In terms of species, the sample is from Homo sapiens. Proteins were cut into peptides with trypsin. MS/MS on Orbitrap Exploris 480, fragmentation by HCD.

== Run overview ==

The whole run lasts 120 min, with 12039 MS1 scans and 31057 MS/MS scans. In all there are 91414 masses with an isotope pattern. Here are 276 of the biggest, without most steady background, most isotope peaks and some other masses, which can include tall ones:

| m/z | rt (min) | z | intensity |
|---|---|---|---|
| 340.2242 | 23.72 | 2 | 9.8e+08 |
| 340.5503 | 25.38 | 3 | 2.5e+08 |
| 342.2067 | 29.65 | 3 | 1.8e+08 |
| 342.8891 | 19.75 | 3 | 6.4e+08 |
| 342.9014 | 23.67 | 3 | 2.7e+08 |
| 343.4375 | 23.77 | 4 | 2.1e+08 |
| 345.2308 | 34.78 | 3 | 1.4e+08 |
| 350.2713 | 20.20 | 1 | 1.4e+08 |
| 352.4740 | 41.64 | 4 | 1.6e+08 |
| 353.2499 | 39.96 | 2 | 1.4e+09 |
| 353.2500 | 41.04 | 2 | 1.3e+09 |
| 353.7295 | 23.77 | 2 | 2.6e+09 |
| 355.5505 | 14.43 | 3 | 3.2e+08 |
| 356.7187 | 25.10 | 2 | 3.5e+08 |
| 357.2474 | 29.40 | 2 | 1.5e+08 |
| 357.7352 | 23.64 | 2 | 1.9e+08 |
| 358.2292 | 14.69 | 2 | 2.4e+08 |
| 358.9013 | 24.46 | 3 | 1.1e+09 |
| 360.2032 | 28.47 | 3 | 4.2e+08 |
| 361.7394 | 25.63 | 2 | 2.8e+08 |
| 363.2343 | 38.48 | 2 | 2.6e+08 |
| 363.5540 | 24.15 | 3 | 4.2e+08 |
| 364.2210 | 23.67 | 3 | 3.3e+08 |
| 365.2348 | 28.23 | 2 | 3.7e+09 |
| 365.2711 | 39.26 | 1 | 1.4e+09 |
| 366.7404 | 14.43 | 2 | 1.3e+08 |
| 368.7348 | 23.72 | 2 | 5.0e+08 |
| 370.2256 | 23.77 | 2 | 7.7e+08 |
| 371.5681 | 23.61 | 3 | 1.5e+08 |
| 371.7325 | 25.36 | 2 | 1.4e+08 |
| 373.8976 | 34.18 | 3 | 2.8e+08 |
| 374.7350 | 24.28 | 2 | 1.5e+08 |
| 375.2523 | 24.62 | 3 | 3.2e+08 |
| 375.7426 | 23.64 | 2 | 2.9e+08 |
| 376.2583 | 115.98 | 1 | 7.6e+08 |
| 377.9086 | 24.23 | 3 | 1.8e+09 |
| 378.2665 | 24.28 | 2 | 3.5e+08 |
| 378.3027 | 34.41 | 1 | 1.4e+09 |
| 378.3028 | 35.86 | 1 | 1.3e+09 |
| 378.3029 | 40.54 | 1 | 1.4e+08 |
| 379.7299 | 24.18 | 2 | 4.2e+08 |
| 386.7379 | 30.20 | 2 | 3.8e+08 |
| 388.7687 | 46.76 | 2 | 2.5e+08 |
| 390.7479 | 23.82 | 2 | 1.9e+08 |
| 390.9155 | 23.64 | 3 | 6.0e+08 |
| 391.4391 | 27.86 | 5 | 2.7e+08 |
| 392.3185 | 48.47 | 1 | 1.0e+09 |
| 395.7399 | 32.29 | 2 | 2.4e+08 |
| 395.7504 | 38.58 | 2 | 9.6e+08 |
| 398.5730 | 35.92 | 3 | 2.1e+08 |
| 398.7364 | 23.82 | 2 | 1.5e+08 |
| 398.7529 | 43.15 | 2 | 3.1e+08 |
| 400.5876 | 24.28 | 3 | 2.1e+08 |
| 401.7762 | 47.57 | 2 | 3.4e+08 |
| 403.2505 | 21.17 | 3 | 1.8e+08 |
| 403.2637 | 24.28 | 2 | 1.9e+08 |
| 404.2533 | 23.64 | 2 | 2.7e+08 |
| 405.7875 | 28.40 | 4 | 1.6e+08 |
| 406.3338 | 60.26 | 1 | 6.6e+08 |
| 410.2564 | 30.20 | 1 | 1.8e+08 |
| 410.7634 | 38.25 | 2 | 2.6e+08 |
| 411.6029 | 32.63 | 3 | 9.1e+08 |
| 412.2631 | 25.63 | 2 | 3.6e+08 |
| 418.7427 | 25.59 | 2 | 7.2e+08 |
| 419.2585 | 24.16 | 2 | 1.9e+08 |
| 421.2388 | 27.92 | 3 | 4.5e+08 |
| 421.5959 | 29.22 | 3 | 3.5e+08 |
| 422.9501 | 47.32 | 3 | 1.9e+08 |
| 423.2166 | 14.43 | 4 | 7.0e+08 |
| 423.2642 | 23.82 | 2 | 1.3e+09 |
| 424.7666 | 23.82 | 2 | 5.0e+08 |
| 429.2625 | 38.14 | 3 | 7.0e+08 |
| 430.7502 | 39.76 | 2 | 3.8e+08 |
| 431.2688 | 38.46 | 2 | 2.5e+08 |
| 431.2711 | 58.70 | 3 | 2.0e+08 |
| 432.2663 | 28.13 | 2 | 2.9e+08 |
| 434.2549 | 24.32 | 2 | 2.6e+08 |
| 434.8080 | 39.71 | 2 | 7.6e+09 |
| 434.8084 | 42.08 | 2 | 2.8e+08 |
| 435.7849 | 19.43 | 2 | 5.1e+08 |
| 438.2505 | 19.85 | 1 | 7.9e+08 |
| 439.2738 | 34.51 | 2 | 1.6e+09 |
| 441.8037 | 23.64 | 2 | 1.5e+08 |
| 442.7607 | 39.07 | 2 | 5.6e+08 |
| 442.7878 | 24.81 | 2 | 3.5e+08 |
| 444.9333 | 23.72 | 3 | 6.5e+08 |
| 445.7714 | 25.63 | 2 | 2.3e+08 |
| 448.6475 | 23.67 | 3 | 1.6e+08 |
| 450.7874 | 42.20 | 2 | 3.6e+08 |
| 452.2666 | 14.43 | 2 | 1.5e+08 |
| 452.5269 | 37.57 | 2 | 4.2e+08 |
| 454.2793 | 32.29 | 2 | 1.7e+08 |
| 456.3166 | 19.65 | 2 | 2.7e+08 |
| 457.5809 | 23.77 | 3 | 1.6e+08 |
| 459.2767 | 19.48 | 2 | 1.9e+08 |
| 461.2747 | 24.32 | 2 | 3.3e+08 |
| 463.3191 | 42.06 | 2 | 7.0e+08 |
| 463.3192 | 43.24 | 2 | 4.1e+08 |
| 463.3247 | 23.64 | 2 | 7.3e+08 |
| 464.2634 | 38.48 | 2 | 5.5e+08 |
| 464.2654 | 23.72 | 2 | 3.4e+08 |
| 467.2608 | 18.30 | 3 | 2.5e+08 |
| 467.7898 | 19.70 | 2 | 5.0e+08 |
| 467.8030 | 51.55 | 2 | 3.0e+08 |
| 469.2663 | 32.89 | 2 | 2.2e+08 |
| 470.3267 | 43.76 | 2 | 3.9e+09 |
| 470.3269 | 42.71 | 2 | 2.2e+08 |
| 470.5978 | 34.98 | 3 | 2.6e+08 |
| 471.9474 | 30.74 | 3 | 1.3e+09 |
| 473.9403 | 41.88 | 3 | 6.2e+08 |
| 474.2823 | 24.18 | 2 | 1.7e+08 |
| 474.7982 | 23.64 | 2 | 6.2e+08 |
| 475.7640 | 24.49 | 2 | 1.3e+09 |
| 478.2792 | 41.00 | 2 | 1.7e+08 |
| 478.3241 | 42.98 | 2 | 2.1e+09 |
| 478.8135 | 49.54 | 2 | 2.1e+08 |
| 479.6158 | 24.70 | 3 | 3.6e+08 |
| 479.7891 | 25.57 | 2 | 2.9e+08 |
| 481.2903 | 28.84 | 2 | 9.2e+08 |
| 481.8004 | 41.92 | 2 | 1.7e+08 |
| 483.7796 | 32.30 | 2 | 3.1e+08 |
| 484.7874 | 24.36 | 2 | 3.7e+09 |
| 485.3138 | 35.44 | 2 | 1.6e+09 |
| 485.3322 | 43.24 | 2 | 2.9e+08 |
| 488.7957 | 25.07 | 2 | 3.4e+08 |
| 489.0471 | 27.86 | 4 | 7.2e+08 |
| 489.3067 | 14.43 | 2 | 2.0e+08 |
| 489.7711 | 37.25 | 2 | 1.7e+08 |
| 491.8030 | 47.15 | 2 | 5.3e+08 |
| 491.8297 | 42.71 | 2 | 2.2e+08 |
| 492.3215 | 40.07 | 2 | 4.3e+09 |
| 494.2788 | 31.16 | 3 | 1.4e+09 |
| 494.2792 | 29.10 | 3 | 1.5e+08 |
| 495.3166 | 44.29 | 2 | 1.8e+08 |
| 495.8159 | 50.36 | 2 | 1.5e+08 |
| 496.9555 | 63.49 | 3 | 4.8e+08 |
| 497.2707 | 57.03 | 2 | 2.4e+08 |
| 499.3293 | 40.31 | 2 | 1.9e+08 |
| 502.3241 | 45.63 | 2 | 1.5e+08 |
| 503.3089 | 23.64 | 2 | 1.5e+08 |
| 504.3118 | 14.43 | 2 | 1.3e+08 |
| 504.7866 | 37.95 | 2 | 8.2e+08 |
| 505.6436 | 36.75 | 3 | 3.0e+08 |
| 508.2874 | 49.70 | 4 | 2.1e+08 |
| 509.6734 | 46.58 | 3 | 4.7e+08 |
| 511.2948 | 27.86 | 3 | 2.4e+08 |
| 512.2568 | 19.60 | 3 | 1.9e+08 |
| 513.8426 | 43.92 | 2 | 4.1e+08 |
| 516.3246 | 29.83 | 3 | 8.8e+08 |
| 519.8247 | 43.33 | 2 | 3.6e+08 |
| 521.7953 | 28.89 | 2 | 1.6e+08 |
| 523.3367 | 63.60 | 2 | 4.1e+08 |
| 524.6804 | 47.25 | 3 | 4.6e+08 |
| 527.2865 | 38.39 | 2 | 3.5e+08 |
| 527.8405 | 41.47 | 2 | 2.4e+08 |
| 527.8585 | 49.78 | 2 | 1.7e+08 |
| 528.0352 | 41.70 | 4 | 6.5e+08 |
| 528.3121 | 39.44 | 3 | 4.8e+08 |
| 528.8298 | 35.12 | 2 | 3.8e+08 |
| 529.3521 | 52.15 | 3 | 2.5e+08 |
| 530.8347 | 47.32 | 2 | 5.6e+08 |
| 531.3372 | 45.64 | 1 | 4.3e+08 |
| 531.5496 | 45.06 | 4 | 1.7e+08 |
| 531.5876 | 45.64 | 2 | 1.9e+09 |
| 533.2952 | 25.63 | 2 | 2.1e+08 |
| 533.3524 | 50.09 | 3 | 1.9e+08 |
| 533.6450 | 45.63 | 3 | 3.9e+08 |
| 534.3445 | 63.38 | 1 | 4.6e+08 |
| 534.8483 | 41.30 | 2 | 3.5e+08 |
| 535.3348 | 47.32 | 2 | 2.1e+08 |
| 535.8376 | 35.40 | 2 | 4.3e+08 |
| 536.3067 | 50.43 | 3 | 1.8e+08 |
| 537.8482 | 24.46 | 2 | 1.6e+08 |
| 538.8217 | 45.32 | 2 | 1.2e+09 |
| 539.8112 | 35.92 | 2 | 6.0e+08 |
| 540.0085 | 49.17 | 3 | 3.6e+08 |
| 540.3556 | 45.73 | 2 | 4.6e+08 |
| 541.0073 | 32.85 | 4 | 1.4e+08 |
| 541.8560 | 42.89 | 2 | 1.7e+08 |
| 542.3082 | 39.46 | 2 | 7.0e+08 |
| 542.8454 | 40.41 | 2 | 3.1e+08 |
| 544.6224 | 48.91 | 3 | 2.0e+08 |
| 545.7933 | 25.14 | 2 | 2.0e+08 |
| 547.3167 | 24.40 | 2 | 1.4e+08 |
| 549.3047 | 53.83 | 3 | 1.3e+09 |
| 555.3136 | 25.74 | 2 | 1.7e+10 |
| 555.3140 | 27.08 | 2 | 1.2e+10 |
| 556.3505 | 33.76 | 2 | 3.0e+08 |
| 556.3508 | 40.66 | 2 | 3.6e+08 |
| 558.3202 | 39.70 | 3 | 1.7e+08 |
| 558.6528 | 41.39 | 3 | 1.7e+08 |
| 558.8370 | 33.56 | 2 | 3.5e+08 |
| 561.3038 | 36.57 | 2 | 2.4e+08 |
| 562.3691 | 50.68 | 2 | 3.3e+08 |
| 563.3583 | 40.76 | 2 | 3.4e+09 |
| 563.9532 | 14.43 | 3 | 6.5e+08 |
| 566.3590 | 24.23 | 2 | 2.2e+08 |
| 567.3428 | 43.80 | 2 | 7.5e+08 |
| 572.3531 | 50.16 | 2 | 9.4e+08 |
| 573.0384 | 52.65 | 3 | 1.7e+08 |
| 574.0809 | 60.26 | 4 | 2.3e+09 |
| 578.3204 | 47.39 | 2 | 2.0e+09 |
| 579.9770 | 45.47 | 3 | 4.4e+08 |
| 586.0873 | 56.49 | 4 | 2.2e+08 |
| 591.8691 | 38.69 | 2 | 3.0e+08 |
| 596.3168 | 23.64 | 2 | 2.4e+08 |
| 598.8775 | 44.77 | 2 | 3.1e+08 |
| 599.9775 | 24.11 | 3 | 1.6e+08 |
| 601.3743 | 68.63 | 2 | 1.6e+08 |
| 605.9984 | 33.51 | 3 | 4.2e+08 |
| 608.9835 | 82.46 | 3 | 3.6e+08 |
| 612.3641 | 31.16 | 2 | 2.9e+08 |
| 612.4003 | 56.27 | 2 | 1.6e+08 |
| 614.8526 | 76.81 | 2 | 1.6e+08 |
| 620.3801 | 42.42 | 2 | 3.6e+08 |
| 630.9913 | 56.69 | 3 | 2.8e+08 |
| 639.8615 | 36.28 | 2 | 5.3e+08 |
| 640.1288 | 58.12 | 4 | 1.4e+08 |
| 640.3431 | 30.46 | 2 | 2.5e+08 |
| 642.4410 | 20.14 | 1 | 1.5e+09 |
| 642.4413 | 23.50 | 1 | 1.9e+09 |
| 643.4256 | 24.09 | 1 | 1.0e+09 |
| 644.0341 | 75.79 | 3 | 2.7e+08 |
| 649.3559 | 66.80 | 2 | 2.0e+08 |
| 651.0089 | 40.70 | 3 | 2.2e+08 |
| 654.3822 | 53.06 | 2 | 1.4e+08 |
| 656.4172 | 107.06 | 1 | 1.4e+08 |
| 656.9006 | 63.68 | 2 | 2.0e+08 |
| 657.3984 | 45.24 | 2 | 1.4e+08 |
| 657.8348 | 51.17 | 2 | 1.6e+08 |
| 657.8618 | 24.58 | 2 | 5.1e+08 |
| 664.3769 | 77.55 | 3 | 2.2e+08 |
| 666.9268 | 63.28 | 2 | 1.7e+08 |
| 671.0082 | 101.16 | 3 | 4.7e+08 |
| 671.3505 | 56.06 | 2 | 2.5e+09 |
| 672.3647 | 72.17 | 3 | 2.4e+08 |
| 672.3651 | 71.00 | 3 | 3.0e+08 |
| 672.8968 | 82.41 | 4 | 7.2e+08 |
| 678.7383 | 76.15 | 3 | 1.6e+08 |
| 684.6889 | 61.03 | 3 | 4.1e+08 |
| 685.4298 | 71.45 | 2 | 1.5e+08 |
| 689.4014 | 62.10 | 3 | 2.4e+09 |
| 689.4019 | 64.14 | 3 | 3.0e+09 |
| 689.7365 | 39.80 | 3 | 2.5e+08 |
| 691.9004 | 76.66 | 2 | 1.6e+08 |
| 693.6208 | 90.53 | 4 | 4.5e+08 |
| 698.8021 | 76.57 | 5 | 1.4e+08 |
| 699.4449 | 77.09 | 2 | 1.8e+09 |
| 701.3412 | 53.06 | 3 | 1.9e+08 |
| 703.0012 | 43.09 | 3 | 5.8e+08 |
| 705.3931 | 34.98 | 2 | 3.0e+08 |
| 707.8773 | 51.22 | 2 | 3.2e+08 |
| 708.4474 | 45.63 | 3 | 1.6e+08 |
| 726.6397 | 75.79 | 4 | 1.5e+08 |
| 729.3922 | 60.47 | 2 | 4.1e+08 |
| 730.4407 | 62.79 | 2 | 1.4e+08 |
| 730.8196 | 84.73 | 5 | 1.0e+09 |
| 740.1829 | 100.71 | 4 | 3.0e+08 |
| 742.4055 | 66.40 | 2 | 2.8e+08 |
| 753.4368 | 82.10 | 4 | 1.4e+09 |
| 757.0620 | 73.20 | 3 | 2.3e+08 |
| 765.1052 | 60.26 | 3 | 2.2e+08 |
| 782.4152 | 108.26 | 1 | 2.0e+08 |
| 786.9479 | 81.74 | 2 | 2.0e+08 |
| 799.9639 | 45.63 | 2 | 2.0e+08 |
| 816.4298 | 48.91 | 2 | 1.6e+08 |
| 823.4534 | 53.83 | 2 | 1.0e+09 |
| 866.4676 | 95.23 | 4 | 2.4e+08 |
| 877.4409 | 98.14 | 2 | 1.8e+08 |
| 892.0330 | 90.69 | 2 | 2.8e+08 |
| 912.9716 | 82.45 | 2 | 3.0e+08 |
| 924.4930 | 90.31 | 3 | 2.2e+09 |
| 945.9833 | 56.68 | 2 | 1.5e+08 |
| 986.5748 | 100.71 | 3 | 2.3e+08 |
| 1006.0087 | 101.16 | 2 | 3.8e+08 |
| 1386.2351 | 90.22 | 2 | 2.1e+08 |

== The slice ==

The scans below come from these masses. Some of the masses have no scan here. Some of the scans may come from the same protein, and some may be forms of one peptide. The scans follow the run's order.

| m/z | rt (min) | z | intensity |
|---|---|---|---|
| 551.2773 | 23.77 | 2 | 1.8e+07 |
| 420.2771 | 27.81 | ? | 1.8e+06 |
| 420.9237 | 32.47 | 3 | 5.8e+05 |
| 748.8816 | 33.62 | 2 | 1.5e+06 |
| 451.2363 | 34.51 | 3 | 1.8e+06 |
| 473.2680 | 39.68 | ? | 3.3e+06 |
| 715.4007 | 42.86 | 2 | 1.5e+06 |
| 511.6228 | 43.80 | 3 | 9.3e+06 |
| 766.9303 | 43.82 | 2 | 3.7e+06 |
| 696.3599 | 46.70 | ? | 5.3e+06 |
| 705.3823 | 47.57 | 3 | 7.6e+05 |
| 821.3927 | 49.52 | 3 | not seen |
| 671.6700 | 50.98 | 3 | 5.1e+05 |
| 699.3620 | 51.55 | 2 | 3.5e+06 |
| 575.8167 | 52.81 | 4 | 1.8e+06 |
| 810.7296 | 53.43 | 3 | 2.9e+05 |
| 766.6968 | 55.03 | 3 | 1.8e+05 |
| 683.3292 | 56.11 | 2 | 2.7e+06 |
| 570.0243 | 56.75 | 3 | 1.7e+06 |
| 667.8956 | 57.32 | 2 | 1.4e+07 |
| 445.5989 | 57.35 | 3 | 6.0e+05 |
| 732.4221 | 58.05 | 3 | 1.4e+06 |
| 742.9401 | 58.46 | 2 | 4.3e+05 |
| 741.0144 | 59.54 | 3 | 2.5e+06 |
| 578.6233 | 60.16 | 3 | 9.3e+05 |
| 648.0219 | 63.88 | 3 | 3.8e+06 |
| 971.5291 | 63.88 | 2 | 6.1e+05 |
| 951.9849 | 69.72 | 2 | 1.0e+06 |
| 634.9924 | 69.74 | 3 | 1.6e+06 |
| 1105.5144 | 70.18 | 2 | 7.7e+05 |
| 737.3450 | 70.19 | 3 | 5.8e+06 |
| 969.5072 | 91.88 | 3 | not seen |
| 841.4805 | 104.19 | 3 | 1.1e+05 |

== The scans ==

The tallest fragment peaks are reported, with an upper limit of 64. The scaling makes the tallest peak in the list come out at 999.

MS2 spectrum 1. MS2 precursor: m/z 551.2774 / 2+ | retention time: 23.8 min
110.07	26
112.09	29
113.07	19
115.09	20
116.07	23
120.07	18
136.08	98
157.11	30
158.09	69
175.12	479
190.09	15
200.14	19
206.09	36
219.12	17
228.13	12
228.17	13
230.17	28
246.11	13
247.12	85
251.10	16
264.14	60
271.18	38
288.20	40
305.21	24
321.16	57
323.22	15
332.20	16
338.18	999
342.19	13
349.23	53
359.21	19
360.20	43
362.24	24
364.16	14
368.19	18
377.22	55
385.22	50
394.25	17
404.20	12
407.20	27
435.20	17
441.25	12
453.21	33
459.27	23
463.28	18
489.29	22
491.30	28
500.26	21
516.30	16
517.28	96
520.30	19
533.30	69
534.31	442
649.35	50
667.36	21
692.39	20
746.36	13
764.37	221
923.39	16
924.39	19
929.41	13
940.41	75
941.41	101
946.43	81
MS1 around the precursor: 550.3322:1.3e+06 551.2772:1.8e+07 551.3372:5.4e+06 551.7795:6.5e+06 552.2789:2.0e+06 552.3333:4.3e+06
Putative peptide: (tmtpro)-GTGEN(deam)YR
P(correct): 0.99
Protein: Plasminogen (PLG, P00747)
Annotated peaks: y1 175.12 | y2 338.18 | y3 453.21 | b1 362.24 | b2 463.28 | b3 520.30 | b4 649.35 | b5 764.37 | y1-H2O 157.11 | y1-NH3 158.09 | y2-NH3 321.16 | y3-H2O 435.20 | b5-H2O 746.36 | Imm-R-NH3 112.09 | Imm-Y 136.08 | intact tag 305.21

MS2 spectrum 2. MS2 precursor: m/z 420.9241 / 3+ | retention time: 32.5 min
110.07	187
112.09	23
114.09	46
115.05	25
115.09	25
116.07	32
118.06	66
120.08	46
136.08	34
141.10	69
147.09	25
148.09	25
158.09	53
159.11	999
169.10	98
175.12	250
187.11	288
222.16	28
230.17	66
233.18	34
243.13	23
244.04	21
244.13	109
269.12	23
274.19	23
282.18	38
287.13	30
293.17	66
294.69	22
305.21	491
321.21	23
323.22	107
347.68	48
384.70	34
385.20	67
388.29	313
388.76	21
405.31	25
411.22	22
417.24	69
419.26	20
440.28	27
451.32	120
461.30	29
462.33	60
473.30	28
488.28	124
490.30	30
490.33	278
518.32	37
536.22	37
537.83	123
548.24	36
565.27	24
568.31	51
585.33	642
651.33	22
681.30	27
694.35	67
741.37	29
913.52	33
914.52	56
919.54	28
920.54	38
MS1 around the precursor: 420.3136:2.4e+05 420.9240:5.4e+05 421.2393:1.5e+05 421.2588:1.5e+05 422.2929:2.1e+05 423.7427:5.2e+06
Putative peptide: SVGK(tmtpro)PALER
P(correct): 0.99
Protein: Dipeptidyl peptidase 3 (DPP3, Q9NY33)
Annotated peaks: y1 175.12 | y3 417.24 | y4 488.28 | y5 585.33 | y5(2+) 293.17 | y7(2+) 537.83 | b2 187.11 | b3 244.13 | y1-NH3 158.09 | y2-NH3 287.13 | y5-NH3 568.31 | b2-H2O 169.10 | a2 159.11 | internal-LE 243.13 | internal-PAL 282.18 | internal-PALE 411.22 | internal-GK(tmtpro)-CO 462.33 | internal-GK(tmtpro) 490.33 | Imm-R-NH3 112.09 | intact tag 305.21

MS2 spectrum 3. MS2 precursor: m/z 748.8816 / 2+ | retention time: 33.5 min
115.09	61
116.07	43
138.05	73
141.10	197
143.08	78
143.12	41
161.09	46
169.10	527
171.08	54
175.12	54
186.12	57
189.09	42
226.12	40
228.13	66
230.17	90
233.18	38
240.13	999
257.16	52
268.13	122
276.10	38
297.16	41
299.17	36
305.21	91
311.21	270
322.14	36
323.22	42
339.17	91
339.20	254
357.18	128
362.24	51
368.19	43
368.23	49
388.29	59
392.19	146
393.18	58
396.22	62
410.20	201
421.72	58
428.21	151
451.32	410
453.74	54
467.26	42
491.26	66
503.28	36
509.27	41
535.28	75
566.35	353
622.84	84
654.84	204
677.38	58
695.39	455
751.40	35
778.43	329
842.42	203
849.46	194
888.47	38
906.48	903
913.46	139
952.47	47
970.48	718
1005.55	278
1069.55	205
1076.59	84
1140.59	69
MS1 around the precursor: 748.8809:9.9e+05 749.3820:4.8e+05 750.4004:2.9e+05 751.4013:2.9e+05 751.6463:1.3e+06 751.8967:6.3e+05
Putative peptide: STPAAVGAM(ox)EDK(tmtpro)
P(correct): 0.99
Protein: Testin (TES, Q9UGI8)
Annotated peaks: y1 451.32 | y2 566.35 | y3 695.39 | y4 842.42 | y5 913.46 | y6 970.48 | y7 1069.55 | y7(2+) 535.28 | y8 1140.59 | y10(2+) 654.84 | b2 189.09 | b4 357.18 | b5 428.21 | y3-H2O 677.38 | y4-CH4SO 778.43 | y5-CH4SO 849.46 | y6-CH4SO 906.48 | y6-H2O 952.47 | y7-CH4SO 1005.55 | y7-CH4SO(2+) 503.28 | y8-CH4SO 1076.59 | y10-CH4SO(2+) 622.84 | b2-H2O 171.08 | b3-H2O 268.13 | b4-H2O 339.17 | b5-H2O 410.20 | b6-H2O 509.27 | a2 161.09 | internal-AVG 228.13 | internal-PAA 240.13 | internal-GAM(ox) 276.10 | internal-AAVG 299.17 | internal-PAAV 339.20 | internal-PAAVG 396.22 | internal-PAAVGA 467.26 | intact tag 305.21

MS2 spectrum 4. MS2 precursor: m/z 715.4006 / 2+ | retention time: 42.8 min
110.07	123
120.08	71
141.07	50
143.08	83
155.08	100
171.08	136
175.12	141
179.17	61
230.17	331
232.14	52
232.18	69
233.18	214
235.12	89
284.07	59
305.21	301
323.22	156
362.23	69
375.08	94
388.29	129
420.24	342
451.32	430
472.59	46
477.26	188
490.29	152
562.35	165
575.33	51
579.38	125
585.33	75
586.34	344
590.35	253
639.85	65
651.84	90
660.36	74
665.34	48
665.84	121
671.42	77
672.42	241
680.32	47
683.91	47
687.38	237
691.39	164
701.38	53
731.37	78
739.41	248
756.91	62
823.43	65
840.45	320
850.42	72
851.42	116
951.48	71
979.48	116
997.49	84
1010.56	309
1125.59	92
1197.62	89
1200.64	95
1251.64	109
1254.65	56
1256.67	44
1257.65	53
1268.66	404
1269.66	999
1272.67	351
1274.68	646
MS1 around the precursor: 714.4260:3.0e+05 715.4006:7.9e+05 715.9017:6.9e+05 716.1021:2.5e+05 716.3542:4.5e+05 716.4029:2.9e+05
Putative peptide: (tmtpro)-N(deam)GITC(cam)QK(tmtpro)
P(correct): 0.99
Protein: Plasminogen (PLG, P00747)
Annotated peaks: y1 451.32 | y2 579.38 | y3 739.41 | y4 840.45 | y6 1010.56 | b1 420.24 | b2 477.26 | b3 590.35 | b4 691.39 | b5 851.42 | b6 979.48 | y4-NH3 823.43 | a3 562.35 | a6 951.48 | intact tag 305.21

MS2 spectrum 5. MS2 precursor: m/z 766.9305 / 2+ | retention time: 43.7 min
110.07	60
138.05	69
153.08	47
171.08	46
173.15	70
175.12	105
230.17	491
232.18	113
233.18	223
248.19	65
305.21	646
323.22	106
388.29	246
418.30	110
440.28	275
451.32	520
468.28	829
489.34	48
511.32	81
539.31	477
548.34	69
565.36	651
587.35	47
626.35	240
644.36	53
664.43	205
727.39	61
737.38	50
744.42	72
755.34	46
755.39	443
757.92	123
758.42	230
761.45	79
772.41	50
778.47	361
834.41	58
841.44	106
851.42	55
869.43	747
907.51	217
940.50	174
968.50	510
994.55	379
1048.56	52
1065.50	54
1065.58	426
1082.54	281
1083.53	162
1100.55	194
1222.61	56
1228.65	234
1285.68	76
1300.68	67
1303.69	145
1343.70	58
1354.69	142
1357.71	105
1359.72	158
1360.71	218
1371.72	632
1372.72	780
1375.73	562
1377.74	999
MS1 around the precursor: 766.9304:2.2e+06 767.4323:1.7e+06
Putative peptide: (tmtpro)-YASENVNK(tmtpro)
P(correct): 0.99
Protein: Ras-related protein Rab-1A (RAB1A, P62820) (or a close relative)
Annotated peaks: y1 451.32 | y2 565.36 | y3 664.43 | y4 778.47 | y5 907.51 | y6 994.55 | y7 1065.58 | b1 468.28 | b2 539.31 | b3 626.35 | b4 755.39 | b5 869.43 | b6 968.50 | b7 1082.54 | y2-NH3 548.34 | y4-NH3 761.45 | y7-NH3 1048.56 | b4-H2O 737.38 | b5-H2O 851.42 | a1 440.28 | a2 511.32 | a4 727.39 | a5 841.44 | a6 940.50 | precursor-H2O(2+) 757.92 | precursor-NH3(2+) 758.42 | intact tag 305.21

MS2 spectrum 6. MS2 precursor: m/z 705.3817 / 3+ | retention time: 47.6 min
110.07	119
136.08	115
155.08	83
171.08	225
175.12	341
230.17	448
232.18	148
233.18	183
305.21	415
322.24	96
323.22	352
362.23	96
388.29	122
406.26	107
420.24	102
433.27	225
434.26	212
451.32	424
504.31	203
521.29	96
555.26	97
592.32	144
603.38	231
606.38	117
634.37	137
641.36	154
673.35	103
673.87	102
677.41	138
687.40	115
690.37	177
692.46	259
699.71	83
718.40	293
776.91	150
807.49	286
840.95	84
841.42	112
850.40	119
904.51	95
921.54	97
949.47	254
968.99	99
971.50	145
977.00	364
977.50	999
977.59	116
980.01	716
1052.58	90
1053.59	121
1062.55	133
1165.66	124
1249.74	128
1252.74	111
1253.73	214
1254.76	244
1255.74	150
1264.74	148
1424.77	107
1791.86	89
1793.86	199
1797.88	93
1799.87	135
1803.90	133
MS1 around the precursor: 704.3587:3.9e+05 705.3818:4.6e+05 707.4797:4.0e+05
Putative peptide: (tmtpro)-EQQC(cam)VIMAENRK(tmtpro)
P(correct): 0.99
Protein: Plasminogen (PLG, P00747) (or a close relative)
Annotated peaks: y1 451.32 | y5 921.54 | y6 1052.58 | y7 1165.66 | y8 1264.74 | y9 1424.77 | y10(2+) 776.91 | y11(2+) 840.95 | b1 434.26 | b3 690.37 | b4 850.40 | b5 949.47 | b6 1062.55 | y5-NH3 904.51 | b3-NH3 673.35 | a1 406.26 | precursor-NH3(3+) 699.71 | intact tag 305.21

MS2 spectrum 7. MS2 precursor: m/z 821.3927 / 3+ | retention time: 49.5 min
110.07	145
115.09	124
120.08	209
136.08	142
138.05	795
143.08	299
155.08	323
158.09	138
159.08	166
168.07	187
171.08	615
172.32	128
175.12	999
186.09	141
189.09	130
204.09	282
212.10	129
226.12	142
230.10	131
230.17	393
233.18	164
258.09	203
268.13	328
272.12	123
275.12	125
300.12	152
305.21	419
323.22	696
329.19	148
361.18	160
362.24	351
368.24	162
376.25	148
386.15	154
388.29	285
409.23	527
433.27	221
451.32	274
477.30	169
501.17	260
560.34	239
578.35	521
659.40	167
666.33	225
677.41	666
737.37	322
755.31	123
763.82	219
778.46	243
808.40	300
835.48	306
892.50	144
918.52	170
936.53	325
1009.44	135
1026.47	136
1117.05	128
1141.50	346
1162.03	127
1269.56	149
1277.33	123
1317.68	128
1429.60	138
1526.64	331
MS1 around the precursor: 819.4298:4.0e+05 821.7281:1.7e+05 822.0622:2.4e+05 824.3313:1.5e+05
Putative peptide: (tmtpro)-ATTVTGTPC(cam)QDW(diox)AAQEPHR
P(correct): 0.90
Protein: Plasminogen (PLG, P00747)
Annotated peaks: y1 175.12 | y3 409.23 | y5 666.33 | y6 737.37 | y7 808.40 | y8 1026.47 | y9 1141.50 | y10 1269.56 | y11 1429.60 | y12 1526.64 | y12(2+) 763.82 | b1 376.25 | b2 477.30 | b3 578.35 | b4 677.41 | b5 778.46 | b6 835.48 | b7 936.53 | y1-NH3 158.09 | y8-NH3 1009.44 | y12-NH3(2+) 755.31 | b3-H2O 560.34 | b4-H2O 659.40 | b7-H2O 918.52 | internal-AA-CO 115.09 | internal-AA 143.08 | internal-TG 159.08 | internal-PC(cam)-CO 230.10 | internal-PC(cam) 258.09 | internal-PC(cam)Q 386.15 | internal-PC(cam)QD 501.17 | Imm-H 110.07 | intact tag 305.21

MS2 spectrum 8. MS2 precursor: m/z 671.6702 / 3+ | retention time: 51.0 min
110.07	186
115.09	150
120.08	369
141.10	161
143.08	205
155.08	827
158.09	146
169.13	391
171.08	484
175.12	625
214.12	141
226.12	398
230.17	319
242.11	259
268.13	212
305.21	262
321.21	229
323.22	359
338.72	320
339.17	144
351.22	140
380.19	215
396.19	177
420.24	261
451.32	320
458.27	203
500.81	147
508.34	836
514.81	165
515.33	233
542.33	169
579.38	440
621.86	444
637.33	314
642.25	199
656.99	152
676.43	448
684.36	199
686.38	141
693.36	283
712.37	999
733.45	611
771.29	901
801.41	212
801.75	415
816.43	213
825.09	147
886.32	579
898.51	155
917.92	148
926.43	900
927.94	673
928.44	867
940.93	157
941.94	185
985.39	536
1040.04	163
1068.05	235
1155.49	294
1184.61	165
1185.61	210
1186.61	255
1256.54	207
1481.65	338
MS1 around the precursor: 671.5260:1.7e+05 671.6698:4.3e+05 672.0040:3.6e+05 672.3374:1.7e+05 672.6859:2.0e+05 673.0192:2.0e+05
Putative peptide: (tmtpro)-RAPQTGIVDEC(cam)C(cam)FR
P(correct): 0.99
Protein: Insulin-like growth factor 1 (IGF1, P05019)
Annotated peaks: y1 175.12 | y4 642.25 | y5 771.29 | y6 886.32 | y7 985.39 | y9 1155.49 | y10 1256.54 | y12 1481.65 | b6(2+) 458.27 | b7(2+) 514.81 | b9(2+) 621.86 | b10(2+) 686.38 | y1-NH3 158.09 | b2-NH3 515.33 | b6-NH3 898.51 | Imm-F 120.08 | intact tag 305.21

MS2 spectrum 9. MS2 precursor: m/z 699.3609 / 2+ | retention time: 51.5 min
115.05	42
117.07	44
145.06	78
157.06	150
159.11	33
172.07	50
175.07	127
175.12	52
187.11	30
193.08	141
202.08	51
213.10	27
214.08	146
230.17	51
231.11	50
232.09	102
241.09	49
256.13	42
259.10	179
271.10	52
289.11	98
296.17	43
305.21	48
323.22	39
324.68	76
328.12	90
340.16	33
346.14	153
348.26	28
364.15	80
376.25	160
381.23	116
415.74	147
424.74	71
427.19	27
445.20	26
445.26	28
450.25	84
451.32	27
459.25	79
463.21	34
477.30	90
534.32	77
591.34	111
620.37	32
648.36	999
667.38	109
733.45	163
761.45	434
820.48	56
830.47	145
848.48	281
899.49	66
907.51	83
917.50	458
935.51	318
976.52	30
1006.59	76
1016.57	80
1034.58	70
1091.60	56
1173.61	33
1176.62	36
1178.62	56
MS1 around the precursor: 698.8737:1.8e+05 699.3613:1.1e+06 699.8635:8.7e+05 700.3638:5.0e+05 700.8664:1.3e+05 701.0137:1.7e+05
Putative peptide: (tmtpro)-ATGGGLSSVGGGSS
P(correct): 0.99
Protein: Keratin, type II cytoskeletal 6B (KRT6B, P04259) (or a close relative), a common contaminant
Annotated peaks: y2 193.08 | y5 364.15 | y6 463.21 | b1 376.25 | b2 477.30 | b3 534.32 | b4 591.34 | b5 648.36 | b6 761.45 | b7 848.48 | b8 935.51 | b9 1034.58 | b10 1091.60 | y2-H2O 175.07 | y3-H2O 232.09 | y4-H2O 289.11 | y5-H2O 346.14 | y6-H2O 445.20 | b7-H2O 830.47 | b8-H2O 917.50 | b9-H2O 1016.57 | a1 348.26 | a5 620.37 | a6 733.45 | a7 820.48 | a8 907.51 | a9 1006.59 | internal-GG 115.05 | internal-GS-CO 117.07 | internal-GS 145.06 | internal-SV-CO 159.11 | internal-GGG 172.07 | internal-SV 187.11 | internal-GGS 202.08 | internal-GGGS 259.10 | intact tag 305.21

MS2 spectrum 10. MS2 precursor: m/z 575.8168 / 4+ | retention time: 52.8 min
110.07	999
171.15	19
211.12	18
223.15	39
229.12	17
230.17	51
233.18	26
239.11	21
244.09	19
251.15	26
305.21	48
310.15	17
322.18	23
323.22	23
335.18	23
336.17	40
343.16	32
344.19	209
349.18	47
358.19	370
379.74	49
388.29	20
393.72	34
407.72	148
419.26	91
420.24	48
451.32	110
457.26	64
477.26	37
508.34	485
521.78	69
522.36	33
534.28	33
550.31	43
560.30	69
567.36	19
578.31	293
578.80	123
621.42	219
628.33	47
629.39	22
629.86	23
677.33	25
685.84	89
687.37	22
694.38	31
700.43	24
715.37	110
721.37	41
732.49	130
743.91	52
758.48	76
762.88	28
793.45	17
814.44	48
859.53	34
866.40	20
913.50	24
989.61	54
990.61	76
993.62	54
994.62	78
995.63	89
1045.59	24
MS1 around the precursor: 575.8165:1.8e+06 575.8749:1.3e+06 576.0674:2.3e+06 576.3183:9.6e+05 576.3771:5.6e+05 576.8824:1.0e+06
Putative peptide: (tmtpro)-DGTHVVENVDATHIGK(tmtpro)
P(correct): 0.99
Protein: Coagulation factor XIII A chain (F13A1, P00488)
Annotated peaks: y1 451.32 | y2 508.34 | y3 621.42 | y4 758.48 | y4(2+) 379.74 | y5 859.53 | y7 1045.59 | y9(2+) 629.86 | y10(2+) 694.38 | y11(2+) 743.91 | y12(2+) 793.45 | b1 420.24 | b2 477.26 | b3 578.31 | b4 715.37 | b4(2+) 358.19 | b5 814.44 | b5(2+) 407.72 | b6 913.50 | b6(2+) 457.26 | b7(2+) 521.78 | b8(2+) 578.80 | b9(2+) 628.33 | b10(2+) 685.84 | b11(2+) 721.37 | b3-H2O 560.30 | b4-H2O(2+) 349.18 | b10-NH3(2+) 677.33 | b12-H2O(2+) 762.88 | a3 550.31 | a4 687.37 | internal-TH-CO 211.12 | internal-HI-CO 223.15 | internal-VE 229.12 | internal-TH 239.11 | internal-EN 244.09 | internal-HI 251.15 | internal-ATH 310.15 | internal-VEN 343.16 | Imm-H 110.07 | intact tag 305.21

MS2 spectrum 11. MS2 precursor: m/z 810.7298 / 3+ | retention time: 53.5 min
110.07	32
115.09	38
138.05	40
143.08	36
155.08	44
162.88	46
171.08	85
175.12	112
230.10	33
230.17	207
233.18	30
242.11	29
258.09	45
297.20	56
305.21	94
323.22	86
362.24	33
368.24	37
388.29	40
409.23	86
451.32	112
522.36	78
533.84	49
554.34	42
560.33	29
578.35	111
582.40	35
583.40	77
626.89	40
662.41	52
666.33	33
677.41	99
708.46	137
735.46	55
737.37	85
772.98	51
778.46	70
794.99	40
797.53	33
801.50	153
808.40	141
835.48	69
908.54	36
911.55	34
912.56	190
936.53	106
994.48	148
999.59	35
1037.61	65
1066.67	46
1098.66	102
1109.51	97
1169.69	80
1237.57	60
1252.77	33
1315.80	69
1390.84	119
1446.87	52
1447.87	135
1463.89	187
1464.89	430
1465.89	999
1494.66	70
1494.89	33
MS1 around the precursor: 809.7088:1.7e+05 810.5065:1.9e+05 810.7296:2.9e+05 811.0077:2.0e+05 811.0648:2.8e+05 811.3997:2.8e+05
Compared with scan 7, this peptide measures about 31.99 Da lighter. The peaks in common include scan 7's b5, b6, b7, y1, y3, y5, y6 and y7. Shifted by that mass: that scan's y8 to 994.48, y9 to 1109.51, y10 to 1237.57, y12 to 1494.66.
Putative peptide: (tmtpro)-ATTVTGTPC(cam)QDWAAQEPHR
P(correct): 0.99
Protein: Plasminogen (PLG, P00747)
Annotated peaks: y1 175.12 | y3 409.23 | y5 666.33 | y6 737.37 | y7 808.40 | y8 994.48 | y9 1109.51 | y10 1237.57 | y12 1494.66 | b3 578.35 | b4 677.41 | b5 778.46 | b6 835.48 | b7 936.53 | b3-H2O 560.33 | a7 908.54 | Imm-H 110.07 | intact tag 305.21

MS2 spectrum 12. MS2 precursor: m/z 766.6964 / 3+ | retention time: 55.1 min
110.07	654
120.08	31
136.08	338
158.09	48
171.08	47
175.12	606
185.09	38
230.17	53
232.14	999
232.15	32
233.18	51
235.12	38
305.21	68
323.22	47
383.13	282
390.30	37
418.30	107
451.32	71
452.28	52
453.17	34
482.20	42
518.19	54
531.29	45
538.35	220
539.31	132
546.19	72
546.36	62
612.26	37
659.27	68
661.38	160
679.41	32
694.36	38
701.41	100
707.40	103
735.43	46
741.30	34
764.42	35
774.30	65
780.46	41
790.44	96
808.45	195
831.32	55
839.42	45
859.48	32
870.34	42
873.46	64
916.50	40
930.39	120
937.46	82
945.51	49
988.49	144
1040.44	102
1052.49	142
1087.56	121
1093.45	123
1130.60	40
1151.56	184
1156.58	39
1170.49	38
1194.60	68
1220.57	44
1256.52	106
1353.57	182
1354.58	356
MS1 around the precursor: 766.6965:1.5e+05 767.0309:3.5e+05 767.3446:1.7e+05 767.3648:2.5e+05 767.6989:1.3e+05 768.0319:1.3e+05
Putative peptide: (tmtpro)-FSPATHPSEGLEENYC(cam)R
P(correct): 0.99
Protein: Plasminogen (PLG, P00747)
Annotated peaks: y1 175.12 | y4 612.26 | y5 741.30 | y6 870.34 | y8 1040.44 | y10 1256.52 | y11 1353.57 | b1 452.28 | b2 539.31 | b4 707.40 | b5 808.45 | b6 945.51 | y1-NH3 158.09 | b5-H2O 790.44 | a4 679.41 | a5 780.46 | Imm-H 110.07 | Imm-F 120.08 | Imm-Y 136.08 | intact tag 305.21

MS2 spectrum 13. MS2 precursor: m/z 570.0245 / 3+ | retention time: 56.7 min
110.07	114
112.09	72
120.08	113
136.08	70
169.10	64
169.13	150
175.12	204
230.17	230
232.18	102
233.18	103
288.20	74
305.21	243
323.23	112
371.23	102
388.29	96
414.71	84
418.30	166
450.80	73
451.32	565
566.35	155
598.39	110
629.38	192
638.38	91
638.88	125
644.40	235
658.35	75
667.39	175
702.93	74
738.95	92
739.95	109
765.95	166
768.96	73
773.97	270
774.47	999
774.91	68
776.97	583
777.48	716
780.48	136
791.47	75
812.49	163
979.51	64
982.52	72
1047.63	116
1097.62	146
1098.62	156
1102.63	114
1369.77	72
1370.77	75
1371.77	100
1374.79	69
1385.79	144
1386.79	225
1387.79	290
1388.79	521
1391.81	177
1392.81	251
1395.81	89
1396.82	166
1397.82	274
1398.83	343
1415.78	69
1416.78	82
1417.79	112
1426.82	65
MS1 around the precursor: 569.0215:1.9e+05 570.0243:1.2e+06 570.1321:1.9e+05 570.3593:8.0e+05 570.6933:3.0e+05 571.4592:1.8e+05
Putative peptide: (tmtpro)-LSRPAVITDK(tmtpro)
P(correct): 0.99
Protein: Apolipoprotein(a) (LPA, P08519)
Annotated peaks: y1 451.32 | y2 566.35 | y3 667.39 | y4 780.48 | y7 1047.63 | b1 418.30 | b9(2+) 629.38 | b3-NH3 644.40 | b4-NH3(2+) 371.23 | b5-NH3 812.49 | Imm-R-NH3 112.09 | intact tag 305.21

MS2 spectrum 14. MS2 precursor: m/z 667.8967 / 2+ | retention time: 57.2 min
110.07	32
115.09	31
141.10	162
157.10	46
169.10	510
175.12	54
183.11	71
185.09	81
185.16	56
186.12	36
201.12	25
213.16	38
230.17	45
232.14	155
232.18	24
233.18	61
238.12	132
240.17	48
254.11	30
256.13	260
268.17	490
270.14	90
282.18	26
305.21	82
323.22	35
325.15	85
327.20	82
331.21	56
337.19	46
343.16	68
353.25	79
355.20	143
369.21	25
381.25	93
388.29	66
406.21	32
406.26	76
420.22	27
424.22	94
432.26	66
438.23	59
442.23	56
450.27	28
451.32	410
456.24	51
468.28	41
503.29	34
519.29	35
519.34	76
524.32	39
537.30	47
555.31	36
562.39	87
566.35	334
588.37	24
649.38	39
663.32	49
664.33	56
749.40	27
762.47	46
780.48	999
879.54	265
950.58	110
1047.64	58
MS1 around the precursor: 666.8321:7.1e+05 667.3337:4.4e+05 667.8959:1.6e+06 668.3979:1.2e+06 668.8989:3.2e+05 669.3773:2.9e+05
Putative peptide: LSSPAVITDK(tmtpro)
P(correct): 0.99
Protein: Plasminogen (PLG, P00747)
Annotated peaks: y1 451.32 | y2 566.35 | y4 780.48 | y5 879.54 | y6 950.58 | y7 1047.64 | y7(2+) 524.32 | b2 201.12 | b5 456.24 | b6 555.31 | y3-H2O 649.38 | y4-H2O 762.47 | b2-H2O 183.11 | b3-H2O 270.14 | b5-H2O 438.23 | b6-H2O 537.30 | internal-PA-CO 141.10 | internal-SP-CO 157.10 | internal-PA 169.10 | internal-SP 185.09 | internal-VI-CO 185.16 | internal-VI 213.16 | internal-SPA-H2O 238.12 | internal-SPA 256.13 | internal-PAV 268.17 | internal-SSPA 343.16 | internal-SPAV 355.20 | internal-PAVI 381.25 | intact tag 305.21

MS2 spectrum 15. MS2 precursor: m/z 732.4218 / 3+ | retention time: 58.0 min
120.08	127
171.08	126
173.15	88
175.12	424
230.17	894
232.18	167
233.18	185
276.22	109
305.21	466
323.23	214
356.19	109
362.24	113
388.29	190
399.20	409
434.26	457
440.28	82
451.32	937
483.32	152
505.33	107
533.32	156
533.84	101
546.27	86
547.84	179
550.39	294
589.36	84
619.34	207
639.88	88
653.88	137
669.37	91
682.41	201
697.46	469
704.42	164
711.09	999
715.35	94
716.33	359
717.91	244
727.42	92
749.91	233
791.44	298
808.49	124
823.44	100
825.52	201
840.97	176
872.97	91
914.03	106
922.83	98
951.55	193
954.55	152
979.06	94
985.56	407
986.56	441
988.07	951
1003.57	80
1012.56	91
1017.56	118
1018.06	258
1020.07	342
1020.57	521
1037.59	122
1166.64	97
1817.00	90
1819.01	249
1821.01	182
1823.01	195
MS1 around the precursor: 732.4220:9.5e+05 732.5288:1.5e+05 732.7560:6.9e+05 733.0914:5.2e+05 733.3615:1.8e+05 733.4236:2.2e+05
Putative peptide: (tmtpro)-EVK(tmtpro)EM(ox)EQFVK(tmtpro)
P(correct): 0.99
Protein: Testin (TES, Q9UGI8)
Annotated peaks: y1 451.32 | y2 550.39 | y3 697.46 | y4 825.52 | y5 954.55 | b1 434.26 | b2 533.32 | b3(2+) 483.32 | b4(2+) 547.84 | b7(2+) 749.91 | b8(2+) 823.44 | b9(2+) 872.97 | y4-NH3 808.49 | y6-CH4SO 1037.59 | y7-CH4SO 1166.64 | a2 505.33 | precursor-CH4SO(3+) 711.09 | Imm-F 120.08 | intact tag 305.21

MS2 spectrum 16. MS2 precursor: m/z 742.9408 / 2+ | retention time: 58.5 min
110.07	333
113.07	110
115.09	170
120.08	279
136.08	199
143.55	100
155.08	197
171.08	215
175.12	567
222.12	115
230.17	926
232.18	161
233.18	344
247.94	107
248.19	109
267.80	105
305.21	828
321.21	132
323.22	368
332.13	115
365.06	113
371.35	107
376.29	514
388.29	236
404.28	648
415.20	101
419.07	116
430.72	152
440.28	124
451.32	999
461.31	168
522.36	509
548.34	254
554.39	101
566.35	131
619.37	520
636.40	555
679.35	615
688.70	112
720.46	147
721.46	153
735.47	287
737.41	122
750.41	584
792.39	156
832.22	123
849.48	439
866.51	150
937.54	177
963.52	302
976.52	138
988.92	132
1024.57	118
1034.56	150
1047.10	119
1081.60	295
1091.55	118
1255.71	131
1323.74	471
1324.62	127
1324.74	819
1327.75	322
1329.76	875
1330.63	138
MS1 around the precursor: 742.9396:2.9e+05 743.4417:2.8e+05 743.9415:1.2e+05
Putative peptide: (tmtpro)-VGSAMVNAK(tmtpro)
P(correct): 0.99
Protein: Coagulation factor XIII A chain (F13A1, P00488)
Annotated peaks: y1 451.32 | y2 522.36 | y3 636.40 | y4 735.47 | y5 866.51 | y6 937.54 | y7 1024.57 | y8 1081.60 | b1 404.28 | b2 461.31 | b3 548.34 | b4 619.37 | b5 750.41 | b6 849.48 | b7 963.52 | b8 1034.56 | a1 376.29 | intact tag 305.21

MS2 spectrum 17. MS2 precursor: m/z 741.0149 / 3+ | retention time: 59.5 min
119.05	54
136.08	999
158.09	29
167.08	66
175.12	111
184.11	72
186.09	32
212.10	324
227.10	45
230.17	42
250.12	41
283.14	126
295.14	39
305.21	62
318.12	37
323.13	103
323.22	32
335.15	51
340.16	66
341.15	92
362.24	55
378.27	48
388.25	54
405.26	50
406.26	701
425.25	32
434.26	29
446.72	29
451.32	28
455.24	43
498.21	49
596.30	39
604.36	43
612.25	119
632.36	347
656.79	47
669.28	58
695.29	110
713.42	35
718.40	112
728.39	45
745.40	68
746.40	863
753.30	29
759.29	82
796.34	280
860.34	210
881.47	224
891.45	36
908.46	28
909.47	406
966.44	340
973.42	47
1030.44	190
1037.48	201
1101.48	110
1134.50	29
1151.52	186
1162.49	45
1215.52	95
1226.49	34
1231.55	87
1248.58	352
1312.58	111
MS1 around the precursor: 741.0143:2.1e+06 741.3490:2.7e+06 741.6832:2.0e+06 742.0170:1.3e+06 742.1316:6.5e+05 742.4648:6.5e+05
Putative peptide: (tmtpro)-TPENYPNAGLTM(ox)NYC(cam)R
P(correct): 0.99
Protein: Plasminogen (PLG, P00747)
Annotated peaks: y1 175.12 | y2 335.15 | y3 498.21 | y4 612.25 | y5 759.29 | y6 860.34 | y7 973.42 | y8 1030.44 | y9 1101.48 | y10 1215.52 | y11 1312.58 | y11(2+) 656.79 | b1 406.26 | b3 632.36 | b4 746.40 | b5 909.47 | y1-NH3 158.09 | y2-NH3 318.12 | y5-CH4SO 695.29 | y6-CH4SO 796.34 | y8-CH4SO 966.44 | y9-CH4SO 1037.48 | y10-CH4SO 1151.52 | y11-CH4SO 1248.58 | b4-H2O 728.39 | b5-H2O 891.45 | a1 378.27 | a3 604.36 | a4 718.40 | a5 881.47 | internal-PN-CO 184.11 | internal-NA 186.09 | internal-PN 212.10 | internal-PE 227.10 | internal-PNA 283.14 | internal-PEN-H2O 323.13 | internal-PNAG 340.16 | internal-PEN 341.15 | Imm-Y 136.08 | intact tag 305.21

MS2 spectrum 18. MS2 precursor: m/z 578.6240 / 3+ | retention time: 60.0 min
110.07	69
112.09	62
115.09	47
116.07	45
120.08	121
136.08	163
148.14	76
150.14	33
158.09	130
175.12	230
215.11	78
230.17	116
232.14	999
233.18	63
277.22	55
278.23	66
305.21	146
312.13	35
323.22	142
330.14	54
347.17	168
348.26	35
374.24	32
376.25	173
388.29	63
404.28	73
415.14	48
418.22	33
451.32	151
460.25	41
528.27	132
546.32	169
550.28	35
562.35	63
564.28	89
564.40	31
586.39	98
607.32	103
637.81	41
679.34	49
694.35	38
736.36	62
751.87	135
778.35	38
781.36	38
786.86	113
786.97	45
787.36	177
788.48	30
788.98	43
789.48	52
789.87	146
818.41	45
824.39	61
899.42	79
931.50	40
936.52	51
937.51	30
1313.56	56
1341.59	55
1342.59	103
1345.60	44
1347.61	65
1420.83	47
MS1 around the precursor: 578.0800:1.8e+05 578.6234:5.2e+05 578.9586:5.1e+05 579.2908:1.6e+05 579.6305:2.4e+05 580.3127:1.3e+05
Putative peptide: (tmtpro)-VC(cam)N(deam)RYEFLN(deam)GR
P(correct): 0.99
Protein: Plasminogen (PLG, P00747)
Annotated peaks: y1 175.12 | y2 232.14 | y3 347.17 | y4 460.25 | y5 607.32 | y6 736.36 | y7 899.42 | y8(2+) 528.27 | b1 404.28 | b3 679.34 | b4(2+) 418.22 | b6(2+) 564.28 | b7(2+) 637.81 | b8(2+) 694.35 | b9(2+) 751.87 | y1-NH3 158.09 | y2-NH3 215.11 | y3-NH3 330.14 | y10-NH3 1313.56 | b4-NH3 818.41 | Imm-R-NH3 112.09 | Imm-F 120.08 | Imm-Y 136.08 | intact tag 305.21

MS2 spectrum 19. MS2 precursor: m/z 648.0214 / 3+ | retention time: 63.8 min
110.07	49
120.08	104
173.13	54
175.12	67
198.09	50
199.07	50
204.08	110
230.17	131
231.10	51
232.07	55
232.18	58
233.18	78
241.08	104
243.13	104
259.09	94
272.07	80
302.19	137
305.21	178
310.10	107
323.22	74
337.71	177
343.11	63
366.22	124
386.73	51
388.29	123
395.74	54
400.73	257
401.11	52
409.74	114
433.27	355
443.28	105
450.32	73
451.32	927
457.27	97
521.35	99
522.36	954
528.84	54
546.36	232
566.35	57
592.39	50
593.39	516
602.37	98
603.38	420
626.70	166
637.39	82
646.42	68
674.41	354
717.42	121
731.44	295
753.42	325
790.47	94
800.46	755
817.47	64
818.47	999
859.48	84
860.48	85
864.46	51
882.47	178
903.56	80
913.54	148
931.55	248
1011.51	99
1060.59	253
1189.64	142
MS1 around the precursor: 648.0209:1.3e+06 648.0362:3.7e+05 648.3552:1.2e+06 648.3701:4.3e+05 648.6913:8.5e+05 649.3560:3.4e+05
Putative peptide: (tmtpro)-QLGAGSIEEC(cam)AAK(tmtpro)
P(correct): 0.99
Protein: Plasminogen (PLG, P00747)
Annotated peaks: y1 451.32 | y2 522.36 | y3 593.39 | y4 753.42 | y5 882.47 | y6 1011.51 | b1 433.27 | b2 546.36 | b3 603.38 | b4 674.41 | b5 731.44 | b6 818.47 | b7 931.55 | b8 1060.59 | b9 1189.64 | y5-H2O 864.46 | b6-H2O 800.46 | b7-H2O 913.54 | a4 646.42 | a6 790.47 | a7 903.56 | internal-C(cam)A-CO 204.08 | internal-EE-CO 231.10 | internal-C(cam)A 232.07 | internal-EE-H2O 241.08 | internal-IE 243.13 | internal-EE 259.09 | intact tag 305.21

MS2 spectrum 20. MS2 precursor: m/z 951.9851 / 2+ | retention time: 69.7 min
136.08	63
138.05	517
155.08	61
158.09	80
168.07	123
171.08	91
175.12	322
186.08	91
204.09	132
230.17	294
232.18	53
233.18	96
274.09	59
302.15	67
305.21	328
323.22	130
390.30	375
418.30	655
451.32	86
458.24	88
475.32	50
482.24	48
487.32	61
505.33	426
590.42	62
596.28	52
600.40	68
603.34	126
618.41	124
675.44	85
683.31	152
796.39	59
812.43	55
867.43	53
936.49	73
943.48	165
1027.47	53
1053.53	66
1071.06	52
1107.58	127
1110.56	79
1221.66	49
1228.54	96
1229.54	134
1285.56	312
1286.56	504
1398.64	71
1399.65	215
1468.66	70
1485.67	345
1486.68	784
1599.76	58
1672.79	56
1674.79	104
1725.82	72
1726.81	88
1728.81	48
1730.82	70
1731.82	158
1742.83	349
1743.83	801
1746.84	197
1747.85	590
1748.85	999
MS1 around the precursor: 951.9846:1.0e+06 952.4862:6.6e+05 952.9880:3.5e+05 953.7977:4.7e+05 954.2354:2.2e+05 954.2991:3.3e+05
Putative peptide: (tmtpro)-ISIGGGSC(cam)AISGGYGSR
P(correct): 0.99
Protein: Keratin, type II cytoskeletal 6B (KRT6B, P04259) (or a close relative), a common contaminant
Annotated peaks: y1 175.12 | y4 482.24 | y6 596.28 | y7 683.31 | y8 796.39 | y9 867.43 | y10 1027.47 | y13 1228.54 | y14 1285.56 | y15 1398.64 | y16 1485.67 | b1 418.30 | b2 505.33 | b3 618.41 | b4 675.44 | b9 1107.58 | y1-NH3 158.09 | y3-NH3 302.15 | b2-H2O 487.32 | b3-H2O 600.40 | a1 390.30 | a3 590.42 | Imm-Y 136.08 | intact tag 305.21 | y13 isotope 1229.54

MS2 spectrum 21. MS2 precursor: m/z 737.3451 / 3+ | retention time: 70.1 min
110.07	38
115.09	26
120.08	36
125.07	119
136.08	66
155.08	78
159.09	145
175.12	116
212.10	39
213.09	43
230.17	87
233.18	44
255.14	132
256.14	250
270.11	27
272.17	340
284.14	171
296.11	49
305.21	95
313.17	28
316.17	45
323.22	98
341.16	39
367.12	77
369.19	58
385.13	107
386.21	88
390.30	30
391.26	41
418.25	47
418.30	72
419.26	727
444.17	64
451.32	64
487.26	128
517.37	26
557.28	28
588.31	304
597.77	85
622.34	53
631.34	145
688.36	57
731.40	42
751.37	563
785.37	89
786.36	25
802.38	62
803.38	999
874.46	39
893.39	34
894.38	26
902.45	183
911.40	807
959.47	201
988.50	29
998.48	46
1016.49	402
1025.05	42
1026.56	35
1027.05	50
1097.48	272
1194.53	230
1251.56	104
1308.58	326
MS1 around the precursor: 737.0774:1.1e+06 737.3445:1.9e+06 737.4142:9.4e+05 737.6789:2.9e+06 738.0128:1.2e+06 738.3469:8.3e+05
Putative peptide: (tmtpro)-NPDGDVGGPWC(cam)YTTNPR
P(correct): 0.99
Protein: Plasminogen (PLG, P00747)
Annotated peaks: y1 175.12 | y2 272.17 | y3 386.21 | y4 487.26 | y5 588.31 | y6 751.37 | y7 911.40 | y8 1097.48 | y9 1194.53 | y9(2+) 597.77 | y10 1251.56 | y11 1308.58 | b1 419.26 | b3 631.34 | b4 688.36 | b5 803.38 | b6 902.45 | b7 959.47 | b8 1016.49 | y2-NH3 255.14 | y3-NH3 369.19 | y7-H2O 893.39 | y7-NH3 894.38 | b5-H2O 785.37 | b5-NH3 786.36 | b8-H2O 998.48 | a1 391.26 | a6 874.46 | a8 988.50 | internal-GP 155.08 | internal-NP 212.10 | internal-PD 213.09 | internal-PW-CO 256.14 | internal-PDG 270.11 | internal-PW 284.14 | internal-GPW 341.16 | internal-PDGD 385.13 | internal-PWC(cam) 444.17 | Imm-Y 136.08 | Imm-W 159.09 | intact tag 305.21

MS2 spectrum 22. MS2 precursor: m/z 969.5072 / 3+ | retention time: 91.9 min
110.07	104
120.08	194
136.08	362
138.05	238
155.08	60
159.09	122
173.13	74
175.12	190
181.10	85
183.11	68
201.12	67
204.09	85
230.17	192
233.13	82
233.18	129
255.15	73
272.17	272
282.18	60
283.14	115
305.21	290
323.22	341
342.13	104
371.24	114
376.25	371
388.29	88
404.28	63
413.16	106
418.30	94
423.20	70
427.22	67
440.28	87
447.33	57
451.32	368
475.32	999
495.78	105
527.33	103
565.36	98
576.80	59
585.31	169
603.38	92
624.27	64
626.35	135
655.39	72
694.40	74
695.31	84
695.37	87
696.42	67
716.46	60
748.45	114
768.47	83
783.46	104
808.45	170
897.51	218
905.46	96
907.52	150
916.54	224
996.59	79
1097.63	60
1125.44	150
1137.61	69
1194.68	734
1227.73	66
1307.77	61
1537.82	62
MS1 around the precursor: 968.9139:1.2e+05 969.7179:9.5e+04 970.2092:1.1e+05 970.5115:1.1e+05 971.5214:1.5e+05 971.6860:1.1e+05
Putative peptide: (tmtpro)-AVPPNNSNAAEDDLPTVELQGVVPR
P(correct): 0.99
Protein: Coagulation factor XIII A chain (F13A1, P00488)
Annotated peaks: y1 175.12 | y2 272.17 | y3 371.24 | y5 527.33 | y6 655.39 | y7 768.47 | y9 996.59 | y10 1097.63 | y11 1194.68 | y12 1307.77 | y14 1537.82 | b1 376.25 | b2 475.32 | b5 783.46 | b6 897.51 | y2-NH3 255.15 | a2 447.33 | internal-PPNN 423.20 | internal-DLPT 427.22 | internal-PPNNSN 624.27 | intact tag 305.21

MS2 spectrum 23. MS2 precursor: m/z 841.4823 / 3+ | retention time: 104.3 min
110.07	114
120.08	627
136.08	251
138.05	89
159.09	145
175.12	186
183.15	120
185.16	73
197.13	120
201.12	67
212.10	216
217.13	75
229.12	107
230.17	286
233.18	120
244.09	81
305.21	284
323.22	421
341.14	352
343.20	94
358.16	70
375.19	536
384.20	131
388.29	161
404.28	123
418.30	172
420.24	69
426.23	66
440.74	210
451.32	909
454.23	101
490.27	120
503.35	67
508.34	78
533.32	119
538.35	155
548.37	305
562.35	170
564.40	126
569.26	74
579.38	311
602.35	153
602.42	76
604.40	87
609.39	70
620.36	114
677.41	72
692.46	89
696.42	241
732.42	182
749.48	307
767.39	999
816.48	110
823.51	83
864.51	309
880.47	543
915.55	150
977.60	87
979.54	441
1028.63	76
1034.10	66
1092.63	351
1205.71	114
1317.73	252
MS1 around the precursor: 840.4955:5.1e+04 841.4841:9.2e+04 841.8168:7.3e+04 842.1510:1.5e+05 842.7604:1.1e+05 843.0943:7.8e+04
Putative peptide: (tmtpro)-DLSM(ox)IVLLPNEIDGLQK(tmtpro)
P(correct): 0.99
Protein: Serpin B3 (SERPINB3, P29508) (or a close relative)
Annotated peaks: y1 451.32 | y2 579.38 | y3 692.46 | y4 749.48 | y5 864.51 | y6 977.60 | y9 1317.73 | b1 420.24 | b2 533.32 | b3 620.36 | b4 767.39 | b5 880.47 | b6 979.54 | b7 1092.63 | b8 1205.71 | y2-NH3 562.35 | b3-H2O 602.35 | b5-CH4SO 816.48 | b6-CH4SO 915.55 | b7-CH4SO 1028.63 | internal-LS 201.12 | internal-PN 212.10 | internal-ID 229.12 | internal-NE 244.09 | internal-PNE 341.14 | internal-EID 358.16 | internal-LPNE 454.23 | internal-PNEID 569.26 | intact tag 305.21

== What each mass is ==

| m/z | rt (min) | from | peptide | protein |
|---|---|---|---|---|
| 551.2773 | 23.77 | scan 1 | (tmtpro)-GTGEN(deam)YR | PLG |
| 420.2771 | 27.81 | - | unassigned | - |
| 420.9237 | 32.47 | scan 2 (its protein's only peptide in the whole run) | SVGK(tmtpro)PALER | DPP3 (rests on one peptide) |
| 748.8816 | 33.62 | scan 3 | STPAAVGAM(ox)EDK(tmtpro) | TES |
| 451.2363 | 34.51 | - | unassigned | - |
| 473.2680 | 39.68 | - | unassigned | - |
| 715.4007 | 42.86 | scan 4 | (tmtpro)-N(deam)GITC(cam)QK(tmtpro) | PLG |
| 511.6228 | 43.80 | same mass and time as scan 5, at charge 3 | (tmtpro)-YASENVNK(tmtpro) | RAB1A (or a close relative) |
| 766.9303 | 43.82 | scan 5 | (tmtpro)-YASENVNK(tmtpro) | RAB1A (or a close relative) |
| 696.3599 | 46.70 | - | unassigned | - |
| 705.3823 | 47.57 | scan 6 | (tmtpro)-EQQC(cam)VIMAENRK(tmtpro) | PLG (or a close relative) |
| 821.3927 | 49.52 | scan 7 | (tmtpro)-ATTVTGTPC(cam)QDW(diox)AAQEPHR | PLG |
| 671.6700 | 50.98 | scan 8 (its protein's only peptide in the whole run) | (tmtpro)-RAPQTGIVDEC(cam)C(cam)FR | IGF1 (rests on one peptide) |
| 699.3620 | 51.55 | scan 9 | (tmtpro)-ATGGGLSSVGGGSS | KRT6B (or a close relative), a contaminant |
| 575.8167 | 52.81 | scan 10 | (tmtpro)-DGTHVVENVDATHIGK(tmtpro) | F13A1 |
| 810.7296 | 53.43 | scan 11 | (tmtpro)-ATTVTGTPC(cam)QDWAAQEPHR | PLG |
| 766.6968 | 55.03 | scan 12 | (tmtpro)-FSPATHPSEGLEENYC(cam)R | PLG |
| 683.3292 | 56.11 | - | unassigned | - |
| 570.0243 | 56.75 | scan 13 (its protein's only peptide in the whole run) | (tmtpro)-LSRPAVITDK(tmtpro) | LPA (rests on one peptide) |
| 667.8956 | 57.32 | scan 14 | LSSPAVITDK(tmtpro) | PLG |
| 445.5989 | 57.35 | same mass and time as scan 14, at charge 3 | LSSPAVITDK(tmtpro) | PLG |
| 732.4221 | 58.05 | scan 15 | (tmtpro)-EVK(tmtpro)EM(ox)EQFVK(tmtpro) | TES |
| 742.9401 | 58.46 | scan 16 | (tmtpro)-VGSAMVNAK(tmtpro) | F13A1 |
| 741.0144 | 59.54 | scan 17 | (tmtpro)-TPENYPNAGLTM(ox)NYC(cam)R | PLG |
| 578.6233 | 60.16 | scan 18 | (tmtpro)-VC(cam)N(deam)RYEFLN(deam)GR | PLG |
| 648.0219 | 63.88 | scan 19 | (tmtpro)-QLGAGSIEEC(cam)AAK(tmtpro) | PLG |
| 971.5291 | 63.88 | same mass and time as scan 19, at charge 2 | (tmtpro)-QLGAGSIEEC(cam)AAK(tmtpro) | PLG |
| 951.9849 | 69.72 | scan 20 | (tmtpro)-ISIGGGSC(cam)AISGGYGSR | KRT6B (or a close relative), a contaminant |
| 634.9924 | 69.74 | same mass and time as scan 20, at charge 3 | (tmtpro)-ISIGGGSC(cam)AISGGYGSR | KRT6B (or a close relative), a contaminant |
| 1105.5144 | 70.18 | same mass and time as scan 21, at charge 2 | (tmtpro)-NPDGDVGGPWC(cam)YTTNPR | PLG |
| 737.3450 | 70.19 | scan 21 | (tmtpro)-NPDGDVGGPWC(cam)YTTNPR | PLG |
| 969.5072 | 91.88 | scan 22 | (tmtpro)-AVPPNNSNAAEDDLPTVELQGVVPR | F13A1 |
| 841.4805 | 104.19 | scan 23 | (tmtpro)-DLSM(ox)IVLLPNEIDGLQK(tmtpro) | SERPINB3 (or a close relative) |

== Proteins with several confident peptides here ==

- Scans 1, 4, 6, 7, 11, 12, 14, 17, 18, 19 and 21: 10 peptides of Plasminogen (PLG, P00747). These scans cover residues 40-52, 70-81, 120-126, 137-153, 278-284, 412-427, 494-512, 533-549, 671-680 and 728-738 of its 810 residues. 1 of the peptides could also come from a close relative.
- Scans 3 and 15: 2 peptides of Testin (TES, Q9UGI8). These scans cover residues 171-180 and 214-225 of its 421 residues.
- Scans 9 and 20: 2 peptides of Keratin, type II cytoskeletal 6B (KRT6B, P04259), a common contaminant. These scans cover residues 70-86 and 534-547 of its 564 residues. 1 of the peptides could also come from a close relative.
- Scans 10, 16 and 22: 3 peptides of Coagulation factor XIII A chain (F13A1, P00488). These scans cover residues 14-38, 262-270 and 448-463 of its 732 residues.